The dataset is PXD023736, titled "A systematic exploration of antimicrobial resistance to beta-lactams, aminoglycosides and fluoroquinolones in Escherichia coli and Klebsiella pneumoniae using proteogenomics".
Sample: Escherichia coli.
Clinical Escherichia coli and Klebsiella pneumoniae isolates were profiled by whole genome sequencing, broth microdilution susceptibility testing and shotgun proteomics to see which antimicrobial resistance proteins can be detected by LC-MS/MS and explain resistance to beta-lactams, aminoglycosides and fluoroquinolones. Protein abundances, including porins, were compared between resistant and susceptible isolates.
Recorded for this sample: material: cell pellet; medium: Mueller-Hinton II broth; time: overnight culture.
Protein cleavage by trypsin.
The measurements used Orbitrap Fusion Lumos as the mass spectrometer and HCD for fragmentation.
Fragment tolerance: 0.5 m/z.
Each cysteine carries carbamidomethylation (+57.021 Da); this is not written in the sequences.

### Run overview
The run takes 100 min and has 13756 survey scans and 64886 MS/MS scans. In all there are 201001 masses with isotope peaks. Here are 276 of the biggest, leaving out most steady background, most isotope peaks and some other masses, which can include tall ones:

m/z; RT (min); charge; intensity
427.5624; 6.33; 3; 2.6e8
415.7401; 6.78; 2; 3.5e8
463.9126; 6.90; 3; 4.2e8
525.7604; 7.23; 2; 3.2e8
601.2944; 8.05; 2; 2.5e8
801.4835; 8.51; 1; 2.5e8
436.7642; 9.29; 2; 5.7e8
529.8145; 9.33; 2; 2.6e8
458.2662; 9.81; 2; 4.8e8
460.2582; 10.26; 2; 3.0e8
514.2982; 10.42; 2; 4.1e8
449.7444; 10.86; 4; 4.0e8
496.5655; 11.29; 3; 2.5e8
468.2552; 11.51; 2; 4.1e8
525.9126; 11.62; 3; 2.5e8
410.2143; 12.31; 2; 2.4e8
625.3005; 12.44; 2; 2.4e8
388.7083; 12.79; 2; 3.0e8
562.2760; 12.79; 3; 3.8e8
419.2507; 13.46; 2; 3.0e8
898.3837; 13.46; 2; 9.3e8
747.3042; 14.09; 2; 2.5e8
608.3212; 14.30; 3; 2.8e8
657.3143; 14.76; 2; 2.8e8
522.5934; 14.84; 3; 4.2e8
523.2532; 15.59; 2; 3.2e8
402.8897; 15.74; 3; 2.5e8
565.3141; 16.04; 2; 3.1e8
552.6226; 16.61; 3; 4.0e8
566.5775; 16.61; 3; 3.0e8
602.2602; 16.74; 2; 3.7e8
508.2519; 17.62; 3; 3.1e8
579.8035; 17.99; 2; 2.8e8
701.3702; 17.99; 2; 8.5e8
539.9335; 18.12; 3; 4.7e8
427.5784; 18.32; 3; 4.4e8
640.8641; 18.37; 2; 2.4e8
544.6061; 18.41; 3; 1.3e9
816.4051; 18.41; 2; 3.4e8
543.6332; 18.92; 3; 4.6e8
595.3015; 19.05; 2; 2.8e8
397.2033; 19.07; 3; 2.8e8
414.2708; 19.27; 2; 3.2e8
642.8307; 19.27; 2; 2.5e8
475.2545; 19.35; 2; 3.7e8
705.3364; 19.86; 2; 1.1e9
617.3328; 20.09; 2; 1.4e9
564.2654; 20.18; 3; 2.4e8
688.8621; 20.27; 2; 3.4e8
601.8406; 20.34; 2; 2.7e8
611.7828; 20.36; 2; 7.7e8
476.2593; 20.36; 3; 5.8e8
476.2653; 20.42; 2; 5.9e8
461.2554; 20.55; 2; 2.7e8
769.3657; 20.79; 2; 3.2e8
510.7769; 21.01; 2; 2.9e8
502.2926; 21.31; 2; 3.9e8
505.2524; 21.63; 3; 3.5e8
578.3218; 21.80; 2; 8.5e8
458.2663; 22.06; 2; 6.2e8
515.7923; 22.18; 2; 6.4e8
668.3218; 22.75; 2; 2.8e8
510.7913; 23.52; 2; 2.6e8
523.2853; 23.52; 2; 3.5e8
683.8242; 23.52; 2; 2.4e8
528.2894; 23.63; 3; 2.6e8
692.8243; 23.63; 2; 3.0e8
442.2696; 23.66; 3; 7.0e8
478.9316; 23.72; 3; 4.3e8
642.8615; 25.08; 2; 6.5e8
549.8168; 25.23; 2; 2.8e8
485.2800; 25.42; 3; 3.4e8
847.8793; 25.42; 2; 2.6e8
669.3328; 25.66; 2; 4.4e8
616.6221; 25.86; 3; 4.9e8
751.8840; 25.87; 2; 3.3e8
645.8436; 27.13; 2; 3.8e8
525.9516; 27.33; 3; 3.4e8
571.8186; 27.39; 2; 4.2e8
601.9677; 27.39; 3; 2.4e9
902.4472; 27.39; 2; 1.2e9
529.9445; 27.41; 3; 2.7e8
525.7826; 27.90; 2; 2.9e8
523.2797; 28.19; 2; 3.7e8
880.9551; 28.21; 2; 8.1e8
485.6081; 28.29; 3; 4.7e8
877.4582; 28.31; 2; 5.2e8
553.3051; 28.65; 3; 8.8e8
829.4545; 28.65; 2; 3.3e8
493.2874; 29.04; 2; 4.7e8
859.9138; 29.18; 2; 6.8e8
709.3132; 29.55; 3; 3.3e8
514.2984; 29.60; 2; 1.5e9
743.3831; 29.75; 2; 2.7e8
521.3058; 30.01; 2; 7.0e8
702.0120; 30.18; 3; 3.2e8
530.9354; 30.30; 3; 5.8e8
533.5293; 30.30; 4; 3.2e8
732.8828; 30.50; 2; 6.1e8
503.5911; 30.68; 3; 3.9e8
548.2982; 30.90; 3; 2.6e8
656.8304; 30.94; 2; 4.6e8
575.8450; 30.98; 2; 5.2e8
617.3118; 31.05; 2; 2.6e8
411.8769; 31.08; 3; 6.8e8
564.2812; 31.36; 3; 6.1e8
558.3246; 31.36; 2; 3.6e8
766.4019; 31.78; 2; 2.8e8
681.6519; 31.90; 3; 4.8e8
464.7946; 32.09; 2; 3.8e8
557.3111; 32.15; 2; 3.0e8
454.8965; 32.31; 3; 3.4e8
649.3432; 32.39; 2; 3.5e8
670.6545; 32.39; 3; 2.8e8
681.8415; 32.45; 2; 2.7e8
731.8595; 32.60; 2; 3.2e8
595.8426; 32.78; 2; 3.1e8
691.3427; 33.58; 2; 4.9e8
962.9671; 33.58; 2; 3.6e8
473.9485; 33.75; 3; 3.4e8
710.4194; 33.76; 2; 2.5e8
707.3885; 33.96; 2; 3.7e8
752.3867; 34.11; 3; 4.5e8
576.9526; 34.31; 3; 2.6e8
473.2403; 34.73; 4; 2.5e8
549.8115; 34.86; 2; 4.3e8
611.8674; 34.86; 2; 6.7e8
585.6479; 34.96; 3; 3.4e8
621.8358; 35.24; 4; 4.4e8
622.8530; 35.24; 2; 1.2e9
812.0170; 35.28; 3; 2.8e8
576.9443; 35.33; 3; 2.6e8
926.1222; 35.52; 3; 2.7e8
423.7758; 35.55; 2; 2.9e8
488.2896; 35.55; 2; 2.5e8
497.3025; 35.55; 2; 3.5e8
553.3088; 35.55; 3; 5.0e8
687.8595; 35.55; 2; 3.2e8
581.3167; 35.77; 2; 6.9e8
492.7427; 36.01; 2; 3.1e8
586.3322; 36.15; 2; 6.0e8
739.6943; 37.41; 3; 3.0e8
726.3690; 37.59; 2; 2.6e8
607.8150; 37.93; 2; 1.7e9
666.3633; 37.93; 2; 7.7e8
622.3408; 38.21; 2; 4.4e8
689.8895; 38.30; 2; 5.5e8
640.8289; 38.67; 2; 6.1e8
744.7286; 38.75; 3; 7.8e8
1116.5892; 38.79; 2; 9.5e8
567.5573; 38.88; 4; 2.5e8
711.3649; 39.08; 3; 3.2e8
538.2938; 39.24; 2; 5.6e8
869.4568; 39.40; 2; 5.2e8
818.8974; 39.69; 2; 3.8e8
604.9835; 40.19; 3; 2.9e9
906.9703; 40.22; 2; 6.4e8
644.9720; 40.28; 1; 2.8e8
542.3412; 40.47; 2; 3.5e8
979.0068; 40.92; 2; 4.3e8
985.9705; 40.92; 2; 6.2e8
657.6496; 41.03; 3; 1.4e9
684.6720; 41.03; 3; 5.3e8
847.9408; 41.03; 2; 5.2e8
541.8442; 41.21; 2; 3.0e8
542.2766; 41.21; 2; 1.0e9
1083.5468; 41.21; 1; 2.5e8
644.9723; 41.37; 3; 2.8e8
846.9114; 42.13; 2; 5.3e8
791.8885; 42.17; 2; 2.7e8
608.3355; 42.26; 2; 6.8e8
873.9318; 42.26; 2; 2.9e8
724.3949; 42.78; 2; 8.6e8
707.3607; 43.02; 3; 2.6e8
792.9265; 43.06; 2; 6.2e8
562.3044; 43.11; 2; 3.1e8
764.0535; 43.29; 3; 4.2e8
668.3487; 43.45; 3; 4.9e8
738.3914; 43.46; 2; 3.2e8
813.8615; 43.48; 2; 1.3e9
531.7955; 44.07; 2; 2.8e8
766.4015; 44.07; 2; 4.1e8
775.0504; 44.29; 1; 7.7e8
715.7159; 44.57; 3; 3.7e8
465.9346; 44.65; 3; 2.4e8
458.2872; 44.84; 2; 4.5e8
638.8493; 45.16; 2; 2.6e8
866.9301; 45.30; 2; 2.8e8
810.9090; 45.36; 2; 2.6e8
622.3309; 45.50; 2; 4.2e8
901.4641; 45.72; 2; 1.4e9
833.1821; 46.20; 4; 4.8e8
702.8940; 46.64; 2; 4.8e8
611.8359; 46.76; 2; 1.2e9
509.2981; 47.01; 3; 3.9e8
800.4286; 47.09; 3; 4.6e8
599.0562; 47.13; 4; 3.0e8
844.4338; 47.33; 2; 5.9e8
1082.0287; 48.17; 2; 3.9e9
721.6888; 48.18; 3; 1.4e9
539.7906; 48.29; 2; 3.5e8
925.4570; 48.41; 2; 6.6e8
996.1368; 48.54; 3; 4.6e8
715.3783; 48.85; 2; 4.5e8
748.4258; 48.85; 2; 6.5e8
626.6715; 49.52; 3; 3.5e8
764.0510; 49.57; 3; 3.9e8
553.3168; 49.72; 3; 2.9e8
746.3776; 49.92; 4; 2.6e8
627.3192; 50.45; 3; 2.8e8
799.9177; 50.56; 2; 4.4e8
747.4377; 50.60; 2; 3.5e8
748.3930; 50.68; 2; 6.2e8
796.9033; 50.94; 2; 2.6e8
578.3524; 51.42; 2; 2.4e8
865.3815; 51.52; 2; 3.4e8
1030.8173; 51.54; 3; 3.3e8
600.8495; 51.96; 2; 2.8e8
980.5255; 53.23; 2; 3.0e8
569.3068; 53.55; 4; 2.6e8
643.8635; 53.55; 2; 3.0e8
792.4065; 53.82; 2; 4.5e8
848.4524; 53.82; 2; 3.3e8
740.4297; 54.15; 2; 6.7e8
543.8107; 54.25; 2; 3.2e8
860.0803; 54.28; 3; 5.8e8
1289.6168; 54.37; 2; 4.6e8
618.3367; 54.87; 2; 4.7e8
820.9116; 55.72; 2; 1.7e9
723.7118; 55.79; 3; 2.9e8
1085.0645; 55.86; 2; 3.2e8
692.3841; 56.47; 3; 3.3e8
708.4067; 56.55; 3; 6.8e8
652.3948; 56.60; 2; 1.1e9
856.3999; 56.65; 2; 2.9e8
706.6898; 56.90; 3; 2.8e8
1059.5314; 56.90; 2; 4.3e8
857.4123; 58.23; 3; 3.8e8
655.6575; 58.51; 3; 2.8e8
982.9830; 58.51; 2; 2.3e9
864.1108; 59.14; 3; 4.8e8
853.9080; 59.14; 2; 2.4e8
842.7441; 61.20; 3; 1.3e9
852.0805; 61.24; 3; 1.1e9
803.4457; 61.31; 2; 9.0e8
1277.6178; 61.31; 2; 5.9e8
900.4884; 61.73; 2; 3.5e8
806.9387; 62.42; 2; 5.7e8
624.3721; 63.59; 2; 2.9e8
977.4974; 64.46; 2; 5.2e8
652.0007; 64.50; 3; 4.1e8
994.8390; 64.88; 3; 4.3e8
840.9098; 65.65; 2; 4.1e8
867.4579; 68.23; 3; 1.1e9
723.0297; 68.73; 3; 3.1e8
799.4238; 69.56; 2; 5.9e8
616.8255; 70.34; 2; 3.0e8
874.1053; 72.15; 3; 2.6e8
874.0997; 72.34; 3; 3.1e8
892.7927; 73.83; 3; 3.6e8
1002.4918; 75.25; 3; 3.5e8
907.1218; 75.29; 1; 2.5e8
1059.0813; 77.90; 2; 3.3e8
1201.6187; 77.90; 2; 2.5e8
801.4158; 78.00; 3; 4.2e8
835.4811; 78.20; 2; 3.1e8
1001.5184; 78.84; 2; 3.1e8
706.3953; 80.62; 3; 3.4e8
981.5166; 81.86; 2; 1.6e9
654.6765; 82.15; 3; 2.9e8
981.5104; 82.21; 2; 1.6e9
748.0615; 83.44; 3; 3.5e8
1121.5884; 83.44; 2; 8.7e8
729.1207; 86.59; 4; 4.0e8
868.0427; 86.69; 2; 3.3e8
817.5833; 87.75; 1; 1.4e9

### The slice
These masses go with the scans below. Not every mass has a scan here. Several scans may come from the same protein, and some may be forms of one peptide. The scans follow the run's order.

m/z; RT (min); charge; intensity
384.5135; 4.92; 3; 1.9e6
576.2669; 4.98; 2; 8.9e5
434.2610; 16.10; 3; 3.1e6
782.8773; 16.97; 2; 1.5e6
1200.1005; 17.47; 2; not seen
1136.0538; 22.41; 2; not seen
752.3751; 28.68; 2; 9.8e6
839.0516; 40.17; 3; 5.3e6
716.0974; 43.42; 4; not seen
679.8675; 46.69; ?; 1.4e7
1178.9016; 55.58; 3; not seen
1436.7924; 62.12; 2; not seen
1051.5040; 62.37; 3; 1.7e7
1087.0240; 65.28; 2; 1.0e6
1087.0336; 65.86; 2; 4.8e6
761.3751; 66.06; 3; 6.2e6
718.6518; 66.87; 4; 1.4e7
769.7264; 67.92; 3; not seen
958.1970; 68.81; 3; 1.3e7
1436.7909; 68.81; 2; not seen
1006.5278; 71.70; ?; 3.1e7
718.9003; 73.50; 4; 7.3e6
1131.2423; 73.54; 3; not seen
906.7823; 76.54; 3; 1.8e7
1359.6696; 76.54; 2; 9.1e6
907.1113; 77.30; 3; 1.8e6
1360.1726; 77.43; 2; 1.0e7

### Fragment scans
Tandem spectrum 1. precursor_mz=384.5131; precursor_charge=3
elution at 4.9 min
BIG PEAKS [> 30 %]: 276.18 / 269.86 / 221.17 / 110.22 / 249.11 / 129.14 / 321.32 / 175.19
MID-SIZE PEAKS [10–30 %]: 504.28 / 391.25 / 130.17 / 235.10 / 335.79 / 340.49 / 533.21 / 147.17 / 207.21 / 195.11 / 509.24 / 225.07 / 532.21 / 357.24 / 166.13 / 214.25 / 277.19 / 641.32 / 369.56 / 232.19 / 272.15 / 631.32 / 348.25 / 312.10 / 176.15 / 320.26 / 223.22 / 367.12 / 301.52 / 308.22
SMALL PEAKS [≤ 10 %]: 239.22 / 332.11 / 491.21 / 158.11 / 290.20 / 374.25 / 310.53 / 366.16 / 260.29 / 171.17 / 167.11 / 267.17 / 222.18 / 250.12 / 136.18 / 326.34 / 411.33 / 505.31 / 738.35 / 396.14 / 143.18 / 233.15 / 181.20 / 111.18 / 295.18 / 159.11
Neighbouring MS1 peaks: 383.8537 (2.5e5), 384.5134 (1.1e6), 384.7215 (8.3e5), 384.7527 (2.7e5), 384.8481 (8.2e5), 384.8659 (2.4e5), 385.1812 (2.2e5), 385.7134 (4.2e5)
What each peak is: 175.19 (y1 +R) | 276.18 (y2 +T) | 391.25 (y3 +D) | 504.28 (y4 +I) | 641.32 (y5 +H) | 321.32 (y5²⁺) | 738.35 (y6 +P) | 267.17 (b2 +EH) | 158.11 (y1-NH3) | 249.11 (b2-H2O) | 396.14 (b3-H2O) | 239.22 (a2) | 110.22 (imm. H) | 505.31 (y4+i)
Peptide call: EHM(+15.99)PHIDTR
Probability correct: 99%
Protein: Trk system potassium uptake protein TrkA (trkA, P0AGJ0)

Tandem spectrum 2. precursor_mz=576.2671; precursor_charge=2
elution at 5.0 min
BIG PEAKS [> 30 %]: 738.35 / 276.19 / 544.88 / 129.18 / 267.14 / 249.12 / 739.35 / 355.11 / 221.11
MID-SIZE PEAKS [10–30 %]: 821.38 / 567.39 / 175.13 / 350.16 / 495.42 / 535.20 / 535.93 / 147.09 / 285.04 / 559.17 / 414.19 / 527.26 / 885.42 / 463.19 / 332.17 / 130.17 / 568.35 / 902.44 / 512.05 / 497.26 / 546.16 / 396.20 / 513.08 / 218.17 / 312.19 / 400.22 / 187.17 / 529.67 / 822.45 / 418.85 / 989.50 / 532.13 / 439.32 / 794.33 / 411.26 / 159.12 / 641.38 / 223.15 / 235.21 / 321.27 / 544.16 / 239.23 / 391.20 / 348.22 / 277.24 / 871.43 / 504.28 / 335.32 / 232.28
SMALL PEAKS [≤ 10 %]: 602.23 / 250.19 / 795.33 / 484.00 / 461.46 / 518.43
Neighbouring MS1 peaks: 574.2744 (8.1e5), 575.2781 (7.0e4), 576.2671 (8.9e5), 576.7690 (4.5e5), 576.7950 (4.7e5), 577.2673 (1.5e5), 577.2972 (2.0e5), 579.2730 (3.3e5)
Same neutral mass as scan 1, in a different charge state and at about the same time. The peaks in common include scan 1's b2, y1, y2, y3, y4, y5, y5²⁺ and y6.
What each peak is: 175.13 (y1 +R) | 276.19 (y2 +T) | 391.20 (y3 +D) | 504.28 (y4 +I) | 641.38 (y5 +H) | 321.27 (y5²⁺) | 738.35 (y6 +P) | 885.42 (y7 +M(+15.99)) | 267.14 (b2 +EH) | 414.19 (b3 +M(+15.99)) | 249.12 (b2-H2O) | 396.20 (b3-H2O) | 567.39 (parent-H2O²⁺) | 739.35 (y6+i)
Peptide call: EHM(+15.99)PHIDTR
Probability correct: 99%
Protein: Trk system potassium uptake protein TrkA (trkA, P0AGJ0)

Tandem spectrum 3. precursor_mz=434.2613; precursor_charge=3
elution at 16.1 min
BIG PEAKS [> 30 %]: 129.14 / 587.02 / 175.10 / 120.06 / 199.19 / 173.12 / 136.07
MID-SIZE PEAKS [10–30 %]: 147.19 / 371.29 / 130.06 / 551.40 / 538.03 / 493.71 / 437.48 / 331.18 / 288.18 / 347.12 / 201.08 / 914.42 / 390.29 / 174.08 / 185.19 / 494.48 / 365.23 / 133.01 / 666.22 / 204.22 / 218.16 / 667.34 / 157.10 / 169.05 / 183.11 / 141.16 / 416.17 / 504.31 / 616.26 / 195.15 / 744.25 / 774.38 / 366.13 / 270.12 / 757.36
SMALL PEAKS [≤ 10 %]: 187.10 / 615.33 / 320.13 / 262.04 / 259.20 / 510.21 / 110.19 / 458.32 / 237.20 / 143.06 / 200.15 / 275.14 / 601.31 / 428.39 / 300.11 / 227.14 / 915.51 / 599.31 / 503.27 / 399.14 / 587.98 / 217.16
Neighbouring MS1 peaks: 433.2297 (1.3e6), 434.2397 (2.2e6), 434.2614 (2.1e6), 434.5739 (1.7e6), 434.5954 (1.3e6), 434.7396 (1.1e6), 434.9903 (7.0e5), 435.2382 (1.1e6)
What each peak is: 175.10 (y1 +R) | 331.18 (y2 +R) | 774.38 (y7) | 437.48 (y8²⁺ +V) | 493.71 (y9²⁺ +I) | 551.40 (y10²⁺ +D) | 587.02 (y11²⁺ +A) | 601.31 (y5-NH3) | 183.11 (b2-NH3)
Peptide call: KADIVGVSSLRR
Probability correct: 99%
Protein: Trk system potassium uptake protein TrkA (trkA, P0AGJ0)

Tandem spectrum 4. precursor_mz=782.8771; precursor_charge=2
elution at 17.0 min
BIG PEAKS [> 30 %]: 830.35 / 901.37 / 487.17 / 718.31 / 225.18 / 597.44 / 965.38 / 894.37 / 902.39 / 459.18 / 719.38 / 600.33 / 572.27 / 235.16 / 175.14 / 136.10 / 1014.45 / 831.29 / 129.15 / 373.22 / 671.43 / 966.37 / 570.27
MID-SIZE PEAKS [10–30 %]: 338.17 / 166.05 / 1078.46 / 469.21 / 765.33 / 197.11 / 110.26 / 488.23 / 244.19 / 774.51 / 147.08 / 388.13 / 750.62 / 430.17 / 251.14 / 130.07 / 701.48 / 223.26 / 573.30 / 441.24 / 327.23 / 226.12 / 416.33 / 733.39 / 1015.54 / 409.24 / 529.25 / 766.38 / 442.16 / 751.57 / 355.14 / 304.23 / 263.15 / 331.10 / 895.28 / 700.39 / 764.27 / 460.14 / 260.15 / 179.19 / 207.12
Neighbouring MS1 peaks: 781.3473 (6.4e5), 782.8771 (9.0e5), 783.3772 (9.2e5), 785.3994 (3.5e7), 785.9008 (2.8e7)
What each peak is: 147.08 (y1 +K) | 373.22 (y3 +PE) | 430.17 (y4 +G) | 894.37 (y8) | 965.38 (y9 +A) | 733.39 (y13²⁺) | 263.15 (b2 +VY) | 600.33 (b5 +SHI) | 671.43 (b6 +A) | 129.15 (y1-H2O) | 355.14 (y3-H2O) | 235.16 (a2) | 459.18 (a4) | 572.27 (a5) | 469.21 (b4-H2O or y5-H2O) | 487.17 (y5 or b4) | 1078.46 (y10 or b9) | 136.10 (imm. Y) | 895.28 (y8+i) | 966.37 (y9+i)
Peptide call: VYSHIAPYM(+15.99)GGPEK
Probability correct: 99%
Protein: Guanosine-inosine kinase (gsk, P0AEW8)

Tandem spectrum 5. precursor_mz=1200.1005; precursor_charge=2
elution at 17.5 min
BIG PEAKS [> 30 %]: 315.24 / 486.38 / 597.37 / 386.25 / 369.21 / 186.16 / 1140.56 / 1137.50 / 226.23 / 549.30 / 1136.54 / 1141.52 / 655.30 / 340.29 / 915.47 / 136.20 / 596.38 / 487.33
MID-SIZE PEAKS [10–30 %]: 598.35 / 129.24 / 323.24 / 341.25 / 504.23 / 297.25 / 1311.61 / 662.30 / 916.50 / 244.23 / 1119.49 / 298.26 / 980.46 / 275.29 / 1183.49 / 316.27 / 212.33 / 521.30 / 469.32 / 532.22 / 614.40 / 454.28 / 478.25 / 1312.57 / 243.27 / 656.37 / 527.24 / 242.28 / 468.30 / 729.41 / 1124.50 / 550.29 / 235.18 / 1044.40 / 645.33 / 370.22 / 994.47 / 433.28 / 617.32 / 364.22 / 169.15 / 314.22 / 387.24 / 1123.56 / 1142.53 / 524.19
What each peak is: 275.29 (y2 +KK) | 486.38 (y4 +PN) | 614.40 (y5 +Q) | 729.41 (y6 +D) | 915.47 (y8 +GE) | 1140.56 (y10 +PK) | 1311.61 (y12 +GN) | 186.16 (b2 +AN) | 315.24 (b3 +E) | 386.25 (b4 +A) | 549.30 (b5 +Y) | 662.30 (b6 +L) | 468.30 (y4-H2O) | 469.32 (y4-NH3) | 596.38 (y5-H2O) | 597.37 (y5-NH3) | 1123.56 (y10-NH3) | 169.15 (b2-NH3) | 297.25 (b3-H2O) | 369.21 (b4-NH3) | 532.22 (b5-NH3) | 645.33 (b6-NH3) | 521.30 (a5) | 136.20 (imm. Y) | 370.22 (b4-NH3+i) | 387.24 (b4+i) | 487.33 (y4+i) | 550.29 (b5+i) | 598.35 (y5-NH3+i) | 916.50 (y8+i) | 1141.52 (y10+i) | 1312.57 (y12+i)
Peptide call: ANEAYLQGQLGNPKGEDQPNKK
Probability correct: 99%
Protein: Fructose-bisphosphate aldolase class 2 (fbaA, P0AB72)

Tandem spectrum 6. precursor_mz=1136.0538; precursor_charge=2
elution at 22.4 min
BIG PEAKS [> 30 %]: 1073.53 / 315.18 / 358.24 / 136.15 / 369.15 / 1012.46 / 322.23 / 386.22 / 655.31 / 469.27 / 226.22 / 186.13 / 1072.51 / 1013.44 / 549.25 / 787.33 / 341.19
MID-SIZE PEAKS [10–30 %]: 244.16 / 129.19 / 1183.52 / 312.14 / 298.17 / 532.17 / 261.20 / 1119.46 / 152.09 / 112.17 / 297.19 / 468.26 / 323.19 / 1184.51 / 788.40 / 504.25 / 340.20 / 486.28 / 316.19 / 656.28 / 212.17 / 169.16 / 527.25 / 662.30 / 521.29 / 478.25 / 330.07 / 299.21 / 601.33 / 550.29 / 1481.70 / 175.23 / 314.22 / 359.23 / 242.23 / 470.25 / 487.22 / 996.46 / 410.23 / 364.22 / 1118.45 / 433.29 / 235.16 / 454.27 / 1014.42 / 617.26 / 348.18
Compared with scan 5, this peptide measures about 128.09 Da lighter. Recurring here: that scan's b2, b3, b4, b5 and b6. Moved by the same mass: that scan's y4 to 358.24 (y3 here), y5 to 486.28 (y4 here), y6 to 601.33 (y5 here), y8 to 787.33 (y7 here), y10 to 1012.46 (y9 here).
What each peak is: 261.20 (y2 +NK) | 358.24 (y3 +P) | 486.28 (y4 +Q) | 601.33 (y5 +D) | 787.33 (y7 +GE) | 1012.46 (y9 +PK) | 1183.52 (y11 +GN) | 1481.70 (y14 +GQL) | 186.13 (b2 +AN) | 315.18 (b3 +E) | 386.22 (b4 +A) | 549.25 (b5 +Y) | 662.30 (b6 +L) | 129.19 (y1-H2O) | 244.16 (y2-NH3) | 340.20 (y3-H2O) | 341.19 (y3-NH3) | 468.26 (y4-H2O) | 469.27 (y4-NH3) | 169.16 (b2-NH3) | 297.19 (b3-H2O) | 298.17 (b3-NH3) | 369.15 (b4-NH3) | 532.17 (b5-NH3) | 521.29 (a5) | 136.15 (imm. Y) | 359.23 (y3+i) | 470.25 (y4-NH3+i) | 550.29 (b5+i) | 788.40 (y7+i) | 1013.44 (y9+i) | 1184.51 (y11+i)
Peptide call: ANEAYLQGQLGNPKGEDQPNK
Probability correct: 99%
Protein: Fructose-bisphosphate aldolase class 2 (fbaA, P0AB72)

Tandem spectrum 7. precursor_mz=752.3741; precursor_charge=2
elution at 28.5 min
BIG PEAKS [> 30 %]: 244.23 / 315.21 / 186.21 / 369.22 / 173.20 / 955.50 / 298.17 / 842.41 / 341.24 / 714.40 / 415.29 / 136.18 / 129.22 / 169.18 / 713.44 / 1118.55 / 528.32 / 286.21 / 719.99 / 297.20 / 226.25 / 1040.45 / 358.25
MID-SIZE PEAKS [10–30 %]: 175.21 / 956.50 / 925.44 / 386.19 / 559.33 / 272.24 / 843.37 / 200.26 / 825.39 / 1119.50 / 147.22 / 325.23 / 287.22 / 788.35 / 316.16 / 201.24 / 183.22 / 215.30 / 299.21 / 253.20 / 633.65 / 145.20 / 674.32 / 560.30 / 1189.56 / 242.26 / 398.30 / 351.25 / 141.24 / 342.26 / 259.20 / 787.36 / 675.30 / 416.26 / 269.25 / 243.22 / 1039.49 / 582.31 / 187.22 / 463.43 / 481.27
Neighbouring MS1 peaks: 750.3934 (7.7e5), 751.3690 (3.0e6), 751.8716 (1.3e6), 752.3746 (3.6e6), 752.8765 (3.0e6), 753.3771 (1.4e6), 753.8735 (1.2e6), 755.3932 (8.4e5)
Relative to scan 6, the neutral mass is about 767.36 Da lighter. Recurring here: scan 6's b2, b3 and b4. Shifted by that mass: that scan's y14 to 714.40 (y7 here).
What each peak is: 147.22 (y1 +K) | 244.23 (y2 +P) | 358.25 (y3 +N) | 415.29 (y4 +G) | 528.32 (y5 +L) | 714.40 (y7 +GQ(+0.98)) | 842.41 (y8 +Q) | 955.50 (y9 +L) | 1118.55 (y10 +Y) | 1189.56 (y11 +A) | 186.21 (b2 +AN) | 315.21 (b3 +E) | 386.19 (b4 +A) | 129.22 (y1-H2O) | 226.25 (y2-H2O) | 341.24 (y3-NH3) | 398.30 (y4-NH3) | 169.18 (b2-NH3) | 297.20 (b3-H2O) | 298.17 (b3-NH3) | 369.22 (b4-NH3) | 136.18 (imm. Y) | 416.26 (y4+i) | 843.37 (y8+i) | 956.50 (y9+i) | 1119.50 (y10+i)
Peptide call: ANEAYLQGQ(+0.98)LGNPK
Probability correct: 60%
Alternative assignments: ANEAYLQ(+0.98)GQLGNPK 35%
Too few site-determining ions to place the modification firmly.
Protein: Fructose-bisphosphate aldolase class 2 (fbaA, P0AB72)

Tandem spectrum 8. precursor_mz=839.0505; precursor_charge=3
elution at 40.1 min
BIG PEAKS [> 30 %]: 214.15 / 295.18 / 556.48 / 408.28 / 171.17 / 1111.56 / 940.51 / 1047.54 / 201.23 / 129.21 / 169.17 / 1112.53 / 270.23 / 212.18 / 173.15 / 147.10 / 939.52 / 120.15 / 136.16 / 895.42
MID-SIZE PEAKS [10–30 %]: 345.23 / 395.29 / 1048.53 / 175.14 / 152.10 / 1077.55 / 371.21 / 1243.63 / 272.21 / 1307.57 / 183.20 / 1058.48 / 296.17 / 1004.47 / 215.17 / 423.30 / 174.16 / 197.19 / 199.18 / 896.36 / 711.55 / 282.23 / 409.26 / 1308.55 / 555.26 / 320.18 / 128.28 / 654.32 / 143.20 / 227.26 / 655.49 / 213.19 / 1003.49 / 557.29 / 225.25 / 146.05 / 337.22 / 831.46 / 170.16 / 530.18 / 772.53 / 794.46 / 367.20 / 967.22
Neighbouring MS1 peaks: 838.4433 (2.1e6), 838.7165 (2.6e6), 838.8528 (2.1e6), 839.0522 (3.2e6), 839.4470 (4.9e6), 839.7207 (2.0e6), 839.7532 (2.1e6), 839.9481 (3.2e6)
What each peak is: nothing assigned
Peptide call: unassigned

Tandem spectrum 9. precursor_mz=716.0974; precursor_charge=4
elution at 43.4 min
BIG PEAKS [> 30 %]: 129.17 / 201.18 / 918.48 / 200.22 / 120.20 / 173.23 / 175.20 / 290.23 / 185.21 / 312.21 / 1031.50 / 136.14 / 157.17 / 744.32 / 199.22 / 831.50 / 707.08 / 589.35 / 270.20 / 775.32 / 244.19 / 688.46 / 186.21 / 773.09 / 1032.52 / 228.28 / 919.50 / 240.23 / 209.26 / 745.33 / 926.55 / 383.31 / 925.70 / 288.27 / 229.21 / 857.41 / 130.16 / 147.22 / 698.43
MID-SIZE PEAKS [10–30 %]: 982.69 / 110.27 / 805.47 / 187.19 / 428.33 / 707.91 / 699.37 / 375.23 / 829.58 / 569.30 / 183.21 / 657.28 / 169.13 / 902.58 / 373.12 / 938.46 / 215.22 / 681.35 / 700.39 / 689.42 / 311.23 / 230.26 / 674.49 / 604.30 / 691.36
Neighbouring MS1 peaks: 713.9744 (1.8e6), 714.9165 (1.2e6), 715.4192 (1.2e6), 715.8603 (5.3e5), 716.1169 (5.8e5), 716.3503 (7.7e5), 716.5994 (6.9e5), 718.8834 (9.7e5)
What each peak is: 175.20 (y1 +R) | 290.23 (y2 +D) | 589.35 (y5 +LAD) | 688.46 (y6 +V) | 775.32 (y7 +S) | 938.46 (y8 +Y) | 228.28 (b2 +NL) | 982.69 (b9) | 604.30 (b17³⁺) | 157.17 (y1-H2O) | 200.22 (a2) | 110.27 (imm. H) | 120.20 (imm. F) | 136.14 (imm. Y)
Peptide call: NLITHQFAGGTIGNTM(+15.99)HNYSVLADDR
Probability correct: 90%
Protein: Guanosine-inosine kinase (gsk, P0AEW8)

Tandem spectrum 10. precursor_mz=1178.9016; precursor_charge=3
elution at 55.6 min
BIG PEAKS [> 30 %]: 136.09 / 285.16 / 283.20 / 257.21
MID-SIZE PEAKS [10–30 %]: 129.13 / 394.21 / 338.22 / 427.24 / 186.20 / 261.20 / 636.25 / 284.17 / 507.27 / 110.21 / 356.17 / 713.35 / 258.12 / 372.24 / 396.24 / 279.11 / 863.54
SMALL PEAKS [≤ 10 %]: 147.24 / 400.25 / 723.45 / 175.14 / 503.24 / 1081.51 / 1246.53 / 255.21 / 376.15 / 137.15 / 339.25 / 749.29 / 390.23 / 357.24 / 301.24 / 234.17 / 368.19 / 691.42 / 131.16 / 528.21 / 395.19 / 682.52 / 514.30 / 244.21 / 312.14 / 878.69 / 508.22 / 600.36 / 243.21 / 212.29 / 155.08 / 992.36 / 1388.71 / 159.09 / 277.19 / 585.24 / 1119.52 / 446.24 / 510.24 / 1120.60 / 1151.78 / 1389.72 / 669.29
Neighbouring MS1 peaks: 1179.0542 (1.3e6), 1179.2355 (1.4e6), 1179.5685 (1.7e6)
What each peak is: 147.24 (y1 +K) | 234.17 (y2 +S) | 394.21 (y3 +C) | 507.27 (y4 +I) | 636.25 (y5 +E) | 749.29 (y6 +I) | 863.54 (y7 +N) | 992.36 (y8 +E) | 285.16 (b2 +HF) | 356.17 (b3 +A) | 427.24 (b4 +A) | 528.21 (b5 +T) | 585.24 (b6 +G) | 713.35 (b7 +K) | 691.42 (b13²⁺) | 1151.78 (b21²⁺) | 129.13 (y1-H2O) | 376.15 (y3-H2O) | 338.22 (b3-H2O) | 510.24 (b5-H2O) | 257.21 (a2) | 395.19 (y3+i)
Peptide call: HFAATGKPLFSSHM(+15.99)IDLSEESLQENIEICSK
Probability correct: 99%
Protein: Fructose-bisphosphate aldolase class 2 (fbaA, P0AB72)

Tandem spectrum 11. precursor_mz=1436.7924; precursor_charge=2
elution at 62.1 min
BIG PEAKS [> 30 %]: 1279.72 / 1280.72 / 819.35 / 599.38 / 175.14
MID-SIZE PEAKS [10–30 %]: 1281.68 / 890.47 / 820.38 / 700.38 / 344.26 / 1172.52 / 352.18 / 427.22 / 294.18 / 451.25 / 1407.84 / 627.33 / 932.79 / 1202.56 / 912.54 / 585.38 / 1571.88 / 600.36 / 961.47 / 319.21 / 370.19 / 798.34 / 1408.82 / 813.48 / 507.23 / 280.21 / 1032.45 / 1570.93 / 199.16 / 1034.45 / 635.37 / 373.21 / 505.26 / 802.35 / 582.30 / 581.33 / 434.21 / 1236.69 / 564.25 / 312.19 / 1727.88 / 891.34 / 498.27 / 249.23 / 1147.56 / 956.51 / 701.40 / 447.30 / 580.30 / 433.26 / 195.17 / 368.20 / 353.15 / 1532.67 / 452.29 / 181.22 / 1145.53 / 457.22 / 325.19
What each peak is: 175.14 (y1 +R) | 599.38 (y5) | 700.38 (y6 +T) | 813.48 (y7 +L) | 912.54 (y8 +V) | 1408.82 (y13) | 1571.88 (y14 +Y) | 1727.88 (y16 +GV) | 249.23 (b2 +FT) | 433.26 (b4 +IA) | 1145.53 (b11) | 1202.56 (b12 +G) | 1236.69 (b24²⁺) | 581.33 (y5-H2O) | 582.30 (y5-NH3) | 344.26 (b3-H2O) | 600.36 (y5+i) | 701.40 (y6+i)
Peptide call: FTIAASFGNVHGVYKPGN(+0.98)VVLTPTILR
Probability correct: 55%
Alternative assignments: FTIAASFGNVHGVYKPGNVVLTPTILR with an M+1 precursor 20%
Deamidation and a 13C precursor both add about 1 Da.
Protein: Fructose-bisphosphate aldolase class 2 (fbaA, P0AB72), if the peptide is right

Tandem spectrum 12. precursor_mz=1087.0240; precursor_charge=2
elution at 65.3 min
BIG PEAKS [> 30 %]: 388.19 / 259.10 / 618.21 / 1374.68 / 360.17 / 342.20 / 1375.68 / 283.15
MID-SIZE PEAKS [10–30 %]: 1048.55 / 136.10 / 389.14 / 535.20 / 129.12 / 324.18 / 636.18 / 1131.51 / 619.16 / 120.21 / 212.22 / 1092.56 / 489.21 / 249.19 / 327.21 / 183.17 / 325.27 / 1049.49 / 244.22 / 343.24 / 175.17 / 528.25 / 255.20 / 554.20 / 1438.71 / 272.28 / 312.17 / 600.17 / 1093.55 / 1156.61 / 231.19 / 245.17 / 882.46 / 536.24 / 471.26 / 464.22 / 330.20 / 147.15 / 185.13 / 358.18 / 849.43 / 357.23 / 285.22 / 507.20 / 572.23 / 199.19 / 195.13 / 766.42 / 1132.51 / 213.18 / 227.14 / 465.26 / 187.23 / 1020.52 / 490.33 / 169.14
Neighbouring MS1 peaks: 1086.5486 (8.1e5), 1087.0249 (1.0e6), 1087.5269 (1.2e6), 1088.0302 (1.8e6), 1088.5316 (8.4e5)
What each peak is: 147.15 (y1 +K) | 244.22 (y2 +P) | 528.25 (y4 +HM(+15.99)) | 1156.61 (y10) | 1438.71 (y14) | 259.10 (b2 +(-17.03)-QM(+15.99)) | 388.19 (b3 +E) | 535.20 (b4 +F) | 636.18 (b5 +T) | 129.12 (y1-H2O) | 227.14 (y2-NH3) | 618.21 (b5-H2O) | 231.19 (a2) | 360.17 (a3) | 507.20 (a4) | 120.21 (imm. F) | 389.14 (b3+i)
Peptide call: (-17.03)-QM(+15.99)EFTVPGGAPITGFLHM(+15.99)PK
Probability correct: 90%
Protein: Esterase FrsA (frsA, Q8X7N7)

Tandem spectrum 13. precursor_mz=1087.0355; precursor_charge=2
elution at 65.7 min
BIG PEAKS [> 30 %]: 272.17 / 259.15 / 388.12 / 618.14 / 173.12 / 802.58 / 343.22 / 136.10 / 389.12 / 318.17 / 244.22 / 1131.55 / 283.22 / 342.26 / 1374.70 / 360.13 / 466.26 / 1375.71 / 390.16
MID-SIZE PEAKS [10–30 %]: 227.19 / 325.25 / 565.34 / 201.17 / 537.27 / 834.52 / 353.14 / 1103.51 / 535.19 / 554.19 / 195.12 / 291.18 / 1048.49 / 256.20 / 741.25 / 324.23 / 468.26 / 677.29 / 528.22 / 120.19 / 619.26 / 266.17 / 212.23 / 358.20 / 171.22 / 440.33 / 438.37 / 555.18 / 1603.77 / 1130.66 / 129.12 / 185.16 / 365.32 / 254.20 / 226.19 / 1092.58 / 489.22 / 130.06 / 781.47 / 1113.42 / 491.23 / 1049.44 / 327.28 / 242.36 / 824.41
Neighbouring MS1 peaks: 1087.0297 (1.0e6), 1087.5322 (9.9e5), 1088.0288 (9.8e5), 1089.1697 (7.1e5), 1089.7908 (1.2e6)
The same precursor as scan 12 and at about the same time. Recurring here: that scan's b2, b3, b4, y2 and y4.
What each peak is: 244.22 (y2 +PK) | 528.22 (y4 +HM(+15.99)) | 259.15 (b2 +(-17.03)-QM(+15.99)) | 388.12 (b3 +E) | 535.19 (b4 +F) | 129.12 (y1-H2O) | 226.19 (y2-H2O) | 227.19 (y2-NH3) | 618.14 (b5-H2O) | 360.13 (a3) | 120.19 (imm. F)
Peptide call: (-17.03)-QM(+15.99)EFTVPGGAPITGFLHM(+15.99)PK
Probability correct: 90%
Protein: Esterase FrsA (frsA, Q8X7N7)

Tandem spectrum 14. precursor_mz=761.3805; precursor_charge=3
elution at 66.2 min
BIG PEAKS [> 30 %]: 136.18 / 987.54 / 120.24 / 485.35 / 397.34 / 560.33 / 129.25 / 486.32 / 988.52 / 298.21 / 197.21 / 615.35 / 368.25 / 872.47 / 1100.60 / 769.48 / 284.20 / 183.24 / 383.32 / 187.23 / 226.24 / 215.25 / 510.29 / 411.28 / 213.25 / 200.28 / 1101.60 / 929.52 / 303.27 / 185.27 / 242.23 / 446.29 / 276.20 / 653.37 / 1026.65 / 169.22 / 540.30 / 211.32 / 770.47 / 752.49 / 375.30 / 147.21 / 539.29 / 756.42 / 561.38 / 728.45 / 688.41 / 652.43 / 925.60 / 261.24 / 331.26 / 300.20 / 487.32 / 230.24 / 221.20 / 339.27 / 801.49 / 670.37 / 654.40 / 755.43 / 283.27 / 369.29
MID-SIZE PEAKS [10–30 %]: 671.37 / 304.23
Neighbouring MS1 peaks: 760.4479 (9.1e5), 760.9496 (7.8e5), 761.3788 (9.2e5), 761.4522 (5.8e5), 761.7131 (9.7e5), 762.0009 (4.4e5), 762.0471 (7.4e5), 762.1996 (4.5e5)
What each peak is: 147.21 (y1 +K) | 276.20 (y2 +E) | 375.30 (y3 +V) | 560.33 (y5 +GK) | 688.41 (y6 +Q) | 801.49 (y7 +L) | 872.47 (y8 +A) | 987.54 (y9 +D) | 1100.60 (y10 +I) | 510.29 (b5) | 755.43 (parent-H2O³⁺) | 136.18 (imm. Y) | 988.52 (y9+i) | 1101.60 (y10+i)
Peptide call: YGM(+15.99)AACAVDNLIDALQGKVEK
Probability correct: 99%
Protein: Glyoxylate/hydroxypyruvate reductase B (tkrA, P58220) (or a close relative)

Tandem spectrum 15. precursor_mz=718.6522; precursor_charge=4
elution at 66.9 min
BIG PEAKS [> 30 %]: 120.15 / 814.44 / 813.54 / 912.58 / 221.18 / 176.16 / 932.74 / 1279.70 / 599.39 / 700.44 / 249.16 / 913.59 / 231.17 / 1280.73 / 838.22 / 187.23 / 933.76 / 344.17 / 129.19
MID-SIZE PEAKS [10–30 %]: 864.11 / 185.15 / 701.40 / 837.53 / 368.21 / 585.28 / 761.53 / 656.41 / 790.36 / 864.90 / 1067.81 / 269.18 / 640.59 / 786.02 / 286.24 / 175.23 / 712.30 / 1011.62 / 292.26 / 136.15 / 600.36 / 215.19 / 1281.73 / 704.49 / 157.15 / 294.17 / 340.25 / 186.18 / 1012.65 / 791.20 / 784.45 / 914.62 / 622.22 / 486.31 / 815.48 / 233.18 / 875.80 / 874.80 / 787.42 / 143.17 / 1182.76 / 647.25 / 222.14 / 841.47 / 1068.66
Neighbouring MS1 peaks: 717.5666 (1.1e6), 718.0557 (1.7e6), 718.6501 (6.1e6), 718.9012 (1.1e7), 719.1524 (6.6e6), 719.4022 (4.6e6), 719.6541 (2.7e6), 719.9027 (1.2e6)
What each peak is: 175.23 (y1 +R) | 599.39 (y5) | 700.44 (y6 +T) | 813.54 (y7 +L) | 912.58 (y8 +V) | 1011.62 (y9 +V) | 1182.76 (y11 +GN) | 1279.70 (y12 +P) | 640.59 (y12²⁺) | 704.49 (y13²⁺ +K) | 786.02 (y14²⁺ +Y) | 864.11 (y16²⁺ +GV) | 932.74 (y17²⁺ +H) | 622.22 (y17³⁺) | 1067.81 (y20²⁺ +GNV) | 712.30 (y20³⁺) | 790.36 (y22³⁺ +SF) | 249.16 (b2 +FT) | 157.15 (y1-H2O) | 344.17 (b3-H2O) | 486.31 (b5-H2O) | 221.18 (a2) | 120.15 (imm. F) | 136.15 (imm. Y) | 600.36 (y5+i) | 701.40 (y6+i) | 913.59 (y8+i) | 1280.73 (y12+i)
Peptide call: FTIAASFGNVHGVYKPGNVVLTPTILR
Probability correct: 99%
Protein: Fructose-bisphosphate aldolase class 2 (fbaA, P0AB72)

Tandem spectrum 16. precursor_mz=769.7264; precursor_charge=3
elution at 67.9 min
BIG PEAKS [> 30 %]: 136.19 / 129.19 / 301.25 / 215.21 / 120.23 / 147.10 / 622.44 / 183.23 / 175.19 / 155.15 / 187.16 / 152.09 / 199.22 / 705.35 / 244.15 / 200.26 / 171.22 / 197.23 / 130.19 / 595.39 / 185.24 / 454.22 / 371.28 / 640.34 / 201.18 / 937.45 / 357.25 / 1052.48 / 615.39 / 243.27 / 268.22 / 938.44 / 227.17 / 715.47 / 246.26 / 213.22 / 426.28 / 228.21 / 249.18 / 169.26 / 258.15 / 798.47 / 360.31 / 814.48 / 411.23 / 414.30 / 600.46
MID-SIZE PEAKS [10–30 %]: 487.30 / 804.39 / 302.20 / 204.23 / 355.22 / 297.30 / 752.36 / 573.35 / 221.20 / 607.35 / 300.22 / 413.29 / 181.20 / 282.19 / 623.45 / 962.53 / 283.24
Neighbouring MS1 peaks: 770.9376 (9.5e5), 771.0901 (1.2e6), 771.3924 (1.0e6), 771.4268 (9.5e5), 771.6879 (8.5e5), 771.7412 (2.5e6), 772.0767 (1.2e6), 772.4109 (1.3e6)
What each peak is: nothing assigned
Peptide call: no confident match

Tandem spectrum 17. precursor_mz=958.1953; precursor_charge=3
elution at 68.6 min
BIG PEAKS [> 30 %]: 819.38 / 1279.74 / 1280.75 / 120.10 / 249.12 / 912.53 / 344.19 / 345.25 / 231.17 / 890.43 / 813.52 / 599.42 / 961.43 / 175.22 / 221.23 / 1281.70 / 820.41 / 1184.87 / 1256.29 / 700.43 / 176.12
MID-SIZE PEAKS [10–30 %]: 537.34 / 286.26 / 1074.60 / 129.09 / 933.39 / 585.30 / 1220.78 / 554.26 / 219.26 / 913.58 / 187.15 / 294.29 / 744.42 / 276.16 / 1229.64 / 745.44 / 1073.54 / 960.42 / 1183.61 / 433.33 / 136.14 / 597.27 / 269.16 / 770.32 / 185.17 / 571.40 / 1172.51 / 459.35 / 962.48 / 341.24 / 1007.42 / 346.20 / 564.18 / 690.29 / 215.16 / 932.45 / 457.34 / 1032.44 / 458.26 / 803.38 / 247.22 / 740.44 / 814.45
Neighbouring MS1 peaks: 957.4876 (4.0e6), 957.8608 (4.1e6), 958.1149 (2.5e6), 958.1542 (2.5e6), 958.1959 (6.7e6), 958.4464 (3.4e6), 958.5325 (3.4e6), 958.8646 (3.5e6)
What each peak is: 175.22 (y1 +R) | 599.42 (y5) | 700.43 (y6 +T) | 813.52 (y7 +L) | 912.53 (y8 +V) | 1183.61 (y11 +GN(+0.98)V) | 1280.75 (y12 +P) | 933.39 (y17²⁺) | 1184.87 (y22²⁺) | 1220.78 (y23²⁺ +A) | 1256.29 (y24²⁺ +A) | 249.12 (b2 +FT) | 433.33 (b4 +IA) | 344.19 (b3-H2O) | 221.23 (a2) | 120.10 (imm. F) | 136.14 (imm. Y) | 814.45 (y7+i) | 913.58 (y8+i) | 1281.70 (y12+i)
Peptide call: FTIAASFGNVHGVYKPGN(+0.98)VVLTPTILR
Probability correct: 25%
Alternative assignments: FTIAASFGN(+0.98)VHGVYKPGNVVLTPTILR 15%
Too few site-determining ions to place the modification firmly.
Protein: Fructose-bisphosphate aldolase class 2 (fbaA, P0AB72), if the peptide is right

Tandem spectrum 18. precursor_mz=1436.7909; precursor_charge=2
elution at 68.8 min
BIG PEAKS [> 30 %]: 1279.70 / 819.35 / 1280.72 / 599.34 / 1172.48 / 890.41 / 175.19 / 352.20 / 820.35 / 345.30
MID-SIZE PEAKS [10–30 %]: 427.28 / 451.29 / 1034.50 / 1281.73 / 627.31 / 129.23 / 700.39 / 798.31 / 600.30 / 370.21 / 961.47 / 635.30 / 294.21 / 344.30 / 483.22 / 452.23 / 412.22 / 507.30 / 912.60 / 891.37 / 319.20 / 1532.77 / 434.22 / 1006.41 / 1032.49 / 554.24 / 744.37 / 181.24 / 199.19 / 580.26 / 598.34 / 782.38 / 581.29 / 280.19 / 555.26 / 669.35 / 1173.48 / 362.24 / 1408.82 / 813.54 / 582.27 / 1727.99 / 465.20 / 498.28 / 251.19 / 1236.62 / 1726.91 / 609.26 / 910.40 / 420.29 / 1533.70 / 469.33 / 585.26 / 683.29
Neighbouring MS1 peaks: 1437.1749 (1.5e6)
What each peak is: 175.19 (y1 +R) | 599.34 (y5) | 700.39 (y6 +T) | 813.54 (y7 +L) | 912.60 (y8 +V) | 1279.70 (y12) | 1726.91 (y16) | 362.24 (b3 +FTI) | 910.40 (b9) | 1236.62 (b24²⁺) | 683.29 (y6-NH3) | 344.30 (b3-H2O) | 600.30 (y5+i) | 1280.72 (y12+i) | 1727.99 (y16+i)
Peptide call: FTIAASFGN(+0.98)VHGVYKPGNVVLTPTILR
Probability correct: 40%
Alternative assignments: FTIAASFGNVHGVYKPGN(+0.98)VVLTPTILR 25%
Too few site-determining ions to place the modification firmly.
Protein: Fructose-bisphosphate aldolase class 2 (fbaA, P0AB72), if the peptide is right

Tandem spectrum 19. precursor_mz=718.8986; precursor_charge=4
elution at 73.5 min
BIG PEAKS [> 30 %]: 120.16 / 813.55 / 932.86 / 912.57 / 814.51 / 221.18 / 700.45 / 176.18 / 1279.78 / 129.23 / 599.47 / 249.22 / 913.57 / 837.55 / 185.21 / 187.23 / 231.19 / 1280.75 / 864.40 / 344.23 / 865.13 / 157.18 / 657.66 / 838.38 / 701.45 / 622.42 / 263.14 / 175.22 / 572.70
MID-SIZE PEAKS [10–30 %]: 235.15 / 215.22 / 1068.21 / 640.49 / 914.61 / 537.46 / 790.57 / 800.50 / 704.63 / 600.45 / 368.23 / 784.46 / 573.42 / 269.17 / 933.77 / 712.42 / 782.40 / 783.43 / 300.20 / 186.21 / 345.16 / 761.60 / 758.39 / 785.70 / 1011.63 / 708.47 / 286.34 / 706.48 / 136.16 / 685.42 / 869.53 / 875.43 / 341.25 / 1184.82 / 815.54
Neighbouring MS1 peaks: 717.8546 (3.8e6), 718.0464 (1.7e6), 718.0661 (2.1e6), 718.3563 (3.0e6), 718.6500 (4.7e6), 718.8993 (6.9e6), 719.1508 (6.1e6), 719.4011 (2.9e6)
What each peak is: 175.22 (y1 +R) | 599.47 (y5) | 300.20 (y5²⁺) | 700.45 (y6 +T) | 813.55 (y7 +L) | 912.57 (y8 +V) | 1011.63 (y9 +V) | 1279.78 (y12 +PGN) | 640.49 (y12²⁺) | 704.63 (y13²⁺ +K) | 864.40 (y16²⁺ +GVY) | 932.86 (y17²⁺ +H) | 622.42 (y17³⁺) | 1068.21 (y20²⁺ +GN(+0.98)V) | 712.42 (y20³⁺) | 761.60 (y21³⁺ +F) | 790.57 (y22³⁺ +S) | 249.22 (b2 +FT) | 157.18 (y1-H2O) | 344.23 (b3-H2O) | 573.42 (b6-H2O) | 221.18 (a2) | 120.16 (imm. F) | 136.16 (imm. Y) | 600.45 (y5+i) | 701.45 (y6+i) | 913.57 (y8+i) | 1280.75 (y12+i)
Peptide call: FTIAASFGN(+0.98)VHGVYKPGNVVLTPTILR
Probability correct: 45%
Alternative assignments: FTIAASFGNVHGVYKPGN(+0.98)VVLTPTILR 30%; FTIAASFGNVHGVYKPGNVVLTPTILR with an M+1 precursor 5%
Protein: Fructose-bisphosphate aldolase class 2 (fbaA, P0AB72), if the peptide is right

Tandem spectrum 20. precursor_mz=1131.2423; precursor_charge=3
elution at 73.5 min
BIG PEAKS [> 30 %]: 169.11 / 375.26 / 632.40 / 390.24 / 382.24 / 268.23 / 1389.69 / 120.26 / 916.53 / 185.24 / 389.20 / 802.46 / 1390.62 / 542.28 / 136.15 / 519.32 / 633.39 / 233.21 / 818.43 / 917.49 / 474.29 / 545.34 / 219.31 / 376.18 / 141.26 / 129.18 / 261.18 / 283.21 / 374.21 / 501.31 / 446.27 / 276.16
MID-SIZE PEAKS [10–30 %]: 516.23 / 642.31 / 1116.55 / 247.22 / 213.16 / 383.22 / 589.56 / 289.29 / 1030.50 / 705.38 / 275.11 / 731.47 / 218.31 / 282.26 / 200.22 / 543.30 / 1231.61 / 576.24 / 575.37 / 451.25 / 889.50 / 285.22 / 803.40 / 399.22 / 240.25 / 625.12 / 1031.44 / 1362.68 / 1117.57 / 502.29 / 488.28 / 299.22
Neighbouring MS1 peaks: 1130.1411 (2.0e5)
What each peak is: 218.31 (y2 +AK) | 289.29 (y3 +A) | 390.24 (y4 +T) | 519.32 (y5 +E) | 632.40 (y6 +L) | 731.47 (y7 +V) | 916.53 (y9 +NA) | 1116.55 (y11 +SI) | 1389.69 (y14 +GTD) | 247.22 (b2 +VF) | 375.26 (b3 +Q) | 474.29 (b4 +V) | 545.34 (b5 +A) | 516.23 (b9²⁺) | 1362.68 (b12 +FAL) | 1030.50 (b19²⁺) | 129.18 (y1-H2O) | 200.22 (y2-H2O) | 219.31 (a2) | 889.50 (a8) | 802.46 (y8 or b7) | 1231.61 (y12 or b11-H2O) | 120.26 (imm. F) | 633.39 (y6+i) | 1117.57 (y11+i) | 1390.62 (y14+i)
Peptide call: VFQVAKEN(+0.98)NFALPAVNCVGTDSINAVLETAAK
Probability correct: 75%
Alternative assignments: VFQVAKENN(+0.98)FALPAVNCVGTDSINAVLETAAK 10%
Too few site-determining ions to place the modification firmly.
Protein: Fructose-bisphosphate aldolase class 2 (fbaA, P0AB72)

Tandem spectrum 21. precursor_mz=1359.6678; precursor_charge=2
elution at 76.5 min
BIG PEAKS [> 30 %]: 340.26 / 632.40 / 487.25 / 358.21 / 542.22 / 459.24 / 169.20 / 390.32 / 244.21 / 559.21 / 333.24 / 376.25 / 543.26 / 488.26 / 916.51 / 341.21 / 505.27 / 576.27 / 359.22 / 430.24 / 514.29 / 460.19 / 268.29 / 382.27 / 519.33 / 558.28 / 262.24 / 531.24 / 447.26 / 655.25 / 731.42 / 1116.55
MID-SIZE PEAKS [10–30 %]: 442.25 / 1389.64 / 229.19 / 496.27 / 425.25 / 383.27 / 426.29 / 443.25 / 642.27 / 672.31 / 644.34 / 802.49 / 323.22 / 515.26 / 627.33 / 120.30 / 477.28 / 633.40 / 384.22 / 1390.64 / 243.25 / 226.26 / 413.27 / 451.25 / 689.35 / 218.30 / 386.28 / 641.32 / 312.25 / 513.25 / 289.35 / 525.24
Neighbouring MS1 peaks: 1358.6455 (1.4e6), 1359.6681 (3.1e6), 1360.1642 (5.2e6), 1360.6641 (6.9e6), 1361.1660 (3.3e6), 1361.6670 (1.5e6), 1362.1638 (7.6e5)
What each peak is: 218.30 (y2 +AK) | 289.35 (y3 +A) | 390.32 (y4 +T) | 519.33 (y5 +E) | 632.40 (y6 +L) | 731.42 (y7 +V) | 802.49 (y8 +A) | 916.51 (y9 +N) | 1116.55 (y11 +SI) | 1389.64 (y14 +GTD) | 244.21 (b2 +EN) | 358.21 (b3 +N) | 505.27 (b4 +F) | 576.27 (b5 +A) | 689.35 (b6 +L) | 226.26 (b2-H2O) | 340.26 (b3-H2O) | 487.25 (b4-H2O) | 558.28 (b5-H2O) | 559.21 (b5-NH3) | 672.31 (b6-NH3) | 477.28 (a4) | 120.30 (imm. F) | 633.40 (y6+i) | 1390.64 (y14+i)
Peptide call: ENNFALPAVNCVGTDSINAVLETAAK
Probability correct: 99%
Protein: Fructose-bisphosphate aldolase class 2 (fbaA, P0AB72)

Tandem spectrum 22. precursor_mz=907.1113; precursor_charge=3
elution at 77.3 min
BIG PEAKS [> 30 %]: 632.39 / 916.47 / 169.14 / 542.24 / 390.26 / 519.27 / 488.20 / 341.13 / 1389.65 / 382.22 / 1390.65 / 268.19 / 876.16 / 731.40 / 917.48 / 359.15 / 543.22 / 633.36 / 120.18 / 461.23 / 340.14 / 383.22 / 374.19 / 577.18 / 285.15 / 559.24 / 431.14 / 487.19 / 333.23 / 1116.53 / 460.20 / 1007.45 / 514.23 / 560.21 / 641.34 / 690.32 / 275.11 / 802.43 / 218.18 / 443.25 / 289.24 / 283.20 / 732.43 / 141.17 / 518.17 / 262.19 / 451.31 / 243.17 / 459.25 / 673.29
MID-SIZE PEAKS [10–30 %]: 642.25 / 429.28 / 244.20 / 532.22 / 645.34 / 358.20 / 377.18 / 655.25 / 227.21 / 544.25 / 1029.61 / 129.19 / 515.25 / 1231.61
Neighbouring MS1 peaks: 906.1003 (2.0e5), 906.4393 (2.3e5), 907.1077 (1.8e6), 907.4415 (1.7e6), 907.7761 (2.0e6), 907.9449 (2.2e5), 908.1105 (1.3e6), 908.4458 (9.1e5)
Against scan 21, this peptide measures about 0.99 Da heavier. Shared peaks include that scan's y4, y5, y6, y7, y8, y9, y11 and y14.
What each peak is: 218.18 (y2 +AK) | 289.24 (y3 +A) | 390.26 (y4 +T) | 519.27 (y5 +E) | 632.39 (y6 +L) | 731.40 (y7 +V) | 802.43 (y8 +A) | 916.47 (y9 +N) | 1029.61 (y10 +I) | 1116.53 (y11 +S) | 1231.61 (y12 +D) | 1389.65 (y14 +GT) | 359.15 (b3 +ENN(+0.98)) | 577.18 (b5 +FA) | 690.32 (b6 +L) | 129.19 (y1-H2O) | 341.13 (b3-H2O) | 488.20 (b4-H2O) | 120.18 (imm. F) | 633.36 (y6+i) | 917.48 (y9+i) | 1390.65 (y14+i)
Peptide call: ENN(+0.98)FALPAVNCVGTDSINAVLETAAK
Probability correct: 65%
Alternative assignments: EN(+0.98)NFALPAVNCVGTDSINAVLETAAK 10%
Too few site-determining ions to place the modification firmly.
Protein: Fructose-bisphosphate aldolase class 2 (fbaA, P0AB72), if the peptide is right

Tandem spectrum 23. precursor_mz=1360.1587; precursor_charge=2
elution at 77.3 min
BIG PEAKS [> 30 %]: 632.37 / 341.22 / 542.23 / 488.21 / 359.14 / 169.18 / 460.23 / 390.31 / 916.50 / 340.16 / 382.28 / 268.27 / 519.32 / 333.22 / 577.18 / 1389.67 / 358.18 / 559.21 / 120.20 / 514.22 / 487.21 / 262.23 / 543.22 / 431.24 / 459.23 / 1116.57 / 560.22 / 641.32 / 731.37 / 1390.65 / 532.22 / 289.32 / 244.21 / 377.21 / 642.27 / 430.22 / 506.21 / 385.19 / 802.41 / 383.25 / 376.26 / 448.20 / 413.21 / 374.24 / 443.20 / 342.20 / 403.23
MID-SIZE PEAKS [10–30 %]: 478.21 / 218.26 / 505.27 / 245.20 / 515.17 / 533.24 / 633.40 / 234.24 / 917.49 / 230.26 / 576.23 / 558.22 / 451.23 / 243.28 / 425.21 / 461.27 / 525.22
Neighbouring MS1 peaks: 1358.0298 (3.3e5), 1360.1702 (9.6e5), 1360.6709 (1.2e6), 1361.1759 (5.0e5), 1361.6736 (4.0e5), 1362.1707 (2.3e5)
Against scan 21, the neutral mass is about 0.98 Da heavier. The peaks in common include that scan's y4, y5, y6, y7, y8, y9, y11 and y14.
What each peak is: 218.26 (y2 +AK) | 289.32 (y3 +A) | 390.31 (y4 +T) | 519.32 (y5 +E) | 632.37 (y6 +L) | 731.37 (y7 +V) | 802.41 (y8 +A) | 916.50 (y9 +N) | 1116.57 (y11 +SI) | 1389.67 (y14 +GTD) | 244.21 (b2 +EN) | 358.18 (b3 +N) | 505.27 (b4 +F) | 576.23 (b5 +A) | 340.16 (b3-H2O) | 487.21 (b4-H2O) | 488.21 (b4-NH3) | 558.22 (b5-H2O) | 559.21 (b5-NH3) | 120.20 (imm. F) | 633.40 (y6+i) | 917.49 (y9+i) | 1390.65 (y14+i)
Peptide call: ENNFALPAVN(+0.98)CVGTDSINAVLETAAK
Probability correct: 70%
Alternative assignments: ENNFALPAVNCVGTDSINAVLETAAK with an M+1 precursor 10%
Protein: Fructose-bisphosphate aldolase class 2 (fbaA, P0AB72), if the peptide is right

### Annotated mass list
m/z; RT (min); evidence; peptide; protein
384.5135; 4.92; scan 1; EHM(+15.99)PHIDTR; trkA
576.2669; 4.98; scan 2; EHM(+15.99)PHIDTR; trkA
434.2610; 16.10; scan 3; KADIVGVSSLRR; trkA
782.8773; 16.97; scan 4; VYSHIAPYM(+15.99)GGPEK; gsk
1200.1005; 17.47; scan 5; ANEAYLQGQLGNPKGEDQPNKK; fbaA
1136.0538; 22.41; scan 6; ANEAYLQGQLGNPKGEDQPNK; fbaA
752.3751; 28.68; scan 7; ANEAYLQGQ(+0.98)LGNPK (site uncertain); fbaA
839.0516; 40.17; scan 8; unassigned; -
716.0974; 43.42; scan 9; NLITHQFAGGTIGNTM(+15.99)HNYSVLADDR; gsk
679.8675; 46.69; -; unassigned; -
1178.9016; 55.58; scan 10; HFAATGKPLFSSHM(+15.99)IDLSEESLQENIEICSK; fbaA
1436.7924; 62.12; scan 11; FTIAASFGNVHGVYKPGN(+0.98)VVLTPTILR (uncertain); fbaA, if the peptide is right
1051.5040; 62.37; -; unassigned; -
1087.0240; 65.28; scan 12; (-17.03)-QM(+15.99)EFTVPGGAPITGFLHM(+15.99)PK; frsA
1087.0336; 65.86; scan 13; (-17.03)-QM(+15.99)EFTVPGGAPITGFLHM(+15.99)PK; frsA
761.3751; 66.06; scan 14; YGM(+15.99)AACAVDNLIDALQGKVEK; tkrA (or a close relative)
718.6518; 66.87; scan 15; FTIAASFGNVHGVYKPGNVVLTPTILR; fbaA
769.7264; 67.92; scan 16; unassigned; -
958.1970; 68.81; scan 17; FTIAASFGNVHGVYKPGN(+0.98)VVLTPTILR (only a guess); fbaA, if the peptide is right
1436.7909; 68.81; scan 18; FTIAASFGN(+0.98)VHGVYKPGNVVLTPTILR (only a guess); fbaA, if the peptide is right
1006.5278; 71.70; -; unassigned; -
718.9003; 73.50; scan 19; FTIAASFGN(+0.98)VHGVYKPGNVVLTPTILR (only a guess); fbaA, if the peptide is right
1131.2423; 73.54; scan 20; VFQVAKEN(+0.98)NFALPAVNCVGTDSINAVLETAAK (site uncertain); fbaA
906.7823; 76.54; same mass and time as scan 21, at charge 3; ENNFALPAVNCVGTDSINAVLETAAK; fbaA
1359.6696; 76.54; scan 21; ENNFALPAVNCVGTDSINAVLETAAK; fbaA
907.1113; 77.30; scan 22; ENN(+0.98)FALPAVNCVGTDSINAVLETAAK (uncertain); fbaA, if the peptide is right
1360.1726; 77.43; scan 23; ENNFALPAVN(+0.98)CVGTDSINAVLETAAK (uncertain); fbaA, if the peptide is right

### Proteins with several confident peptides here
- Scans 1, 2 and 3: 2 peptides of Trk system potassium uptake protein TrkA (trkA, P0AGJ0). These scans cover residues 176-184 and 364-375 of its 458 residues.
- Scans 4 and 9: 2 peptides of Guanosine-inosine kinase (gsk, P0AEW8). These scans cover residues 84-109 and 336-349 of its 434 residues.
- Scans 5, 6, 7, 10, 15, 20 and 21: 7 peptides of Fructose-bisphosphate aldolase class 2 (fbaA, P0AB72). These scans cover residues 21-52, 130-160, 217-243 and 306-327 of its 359 residues. Scans 11, 17, 18, 19, 22 and 23 may belong here too.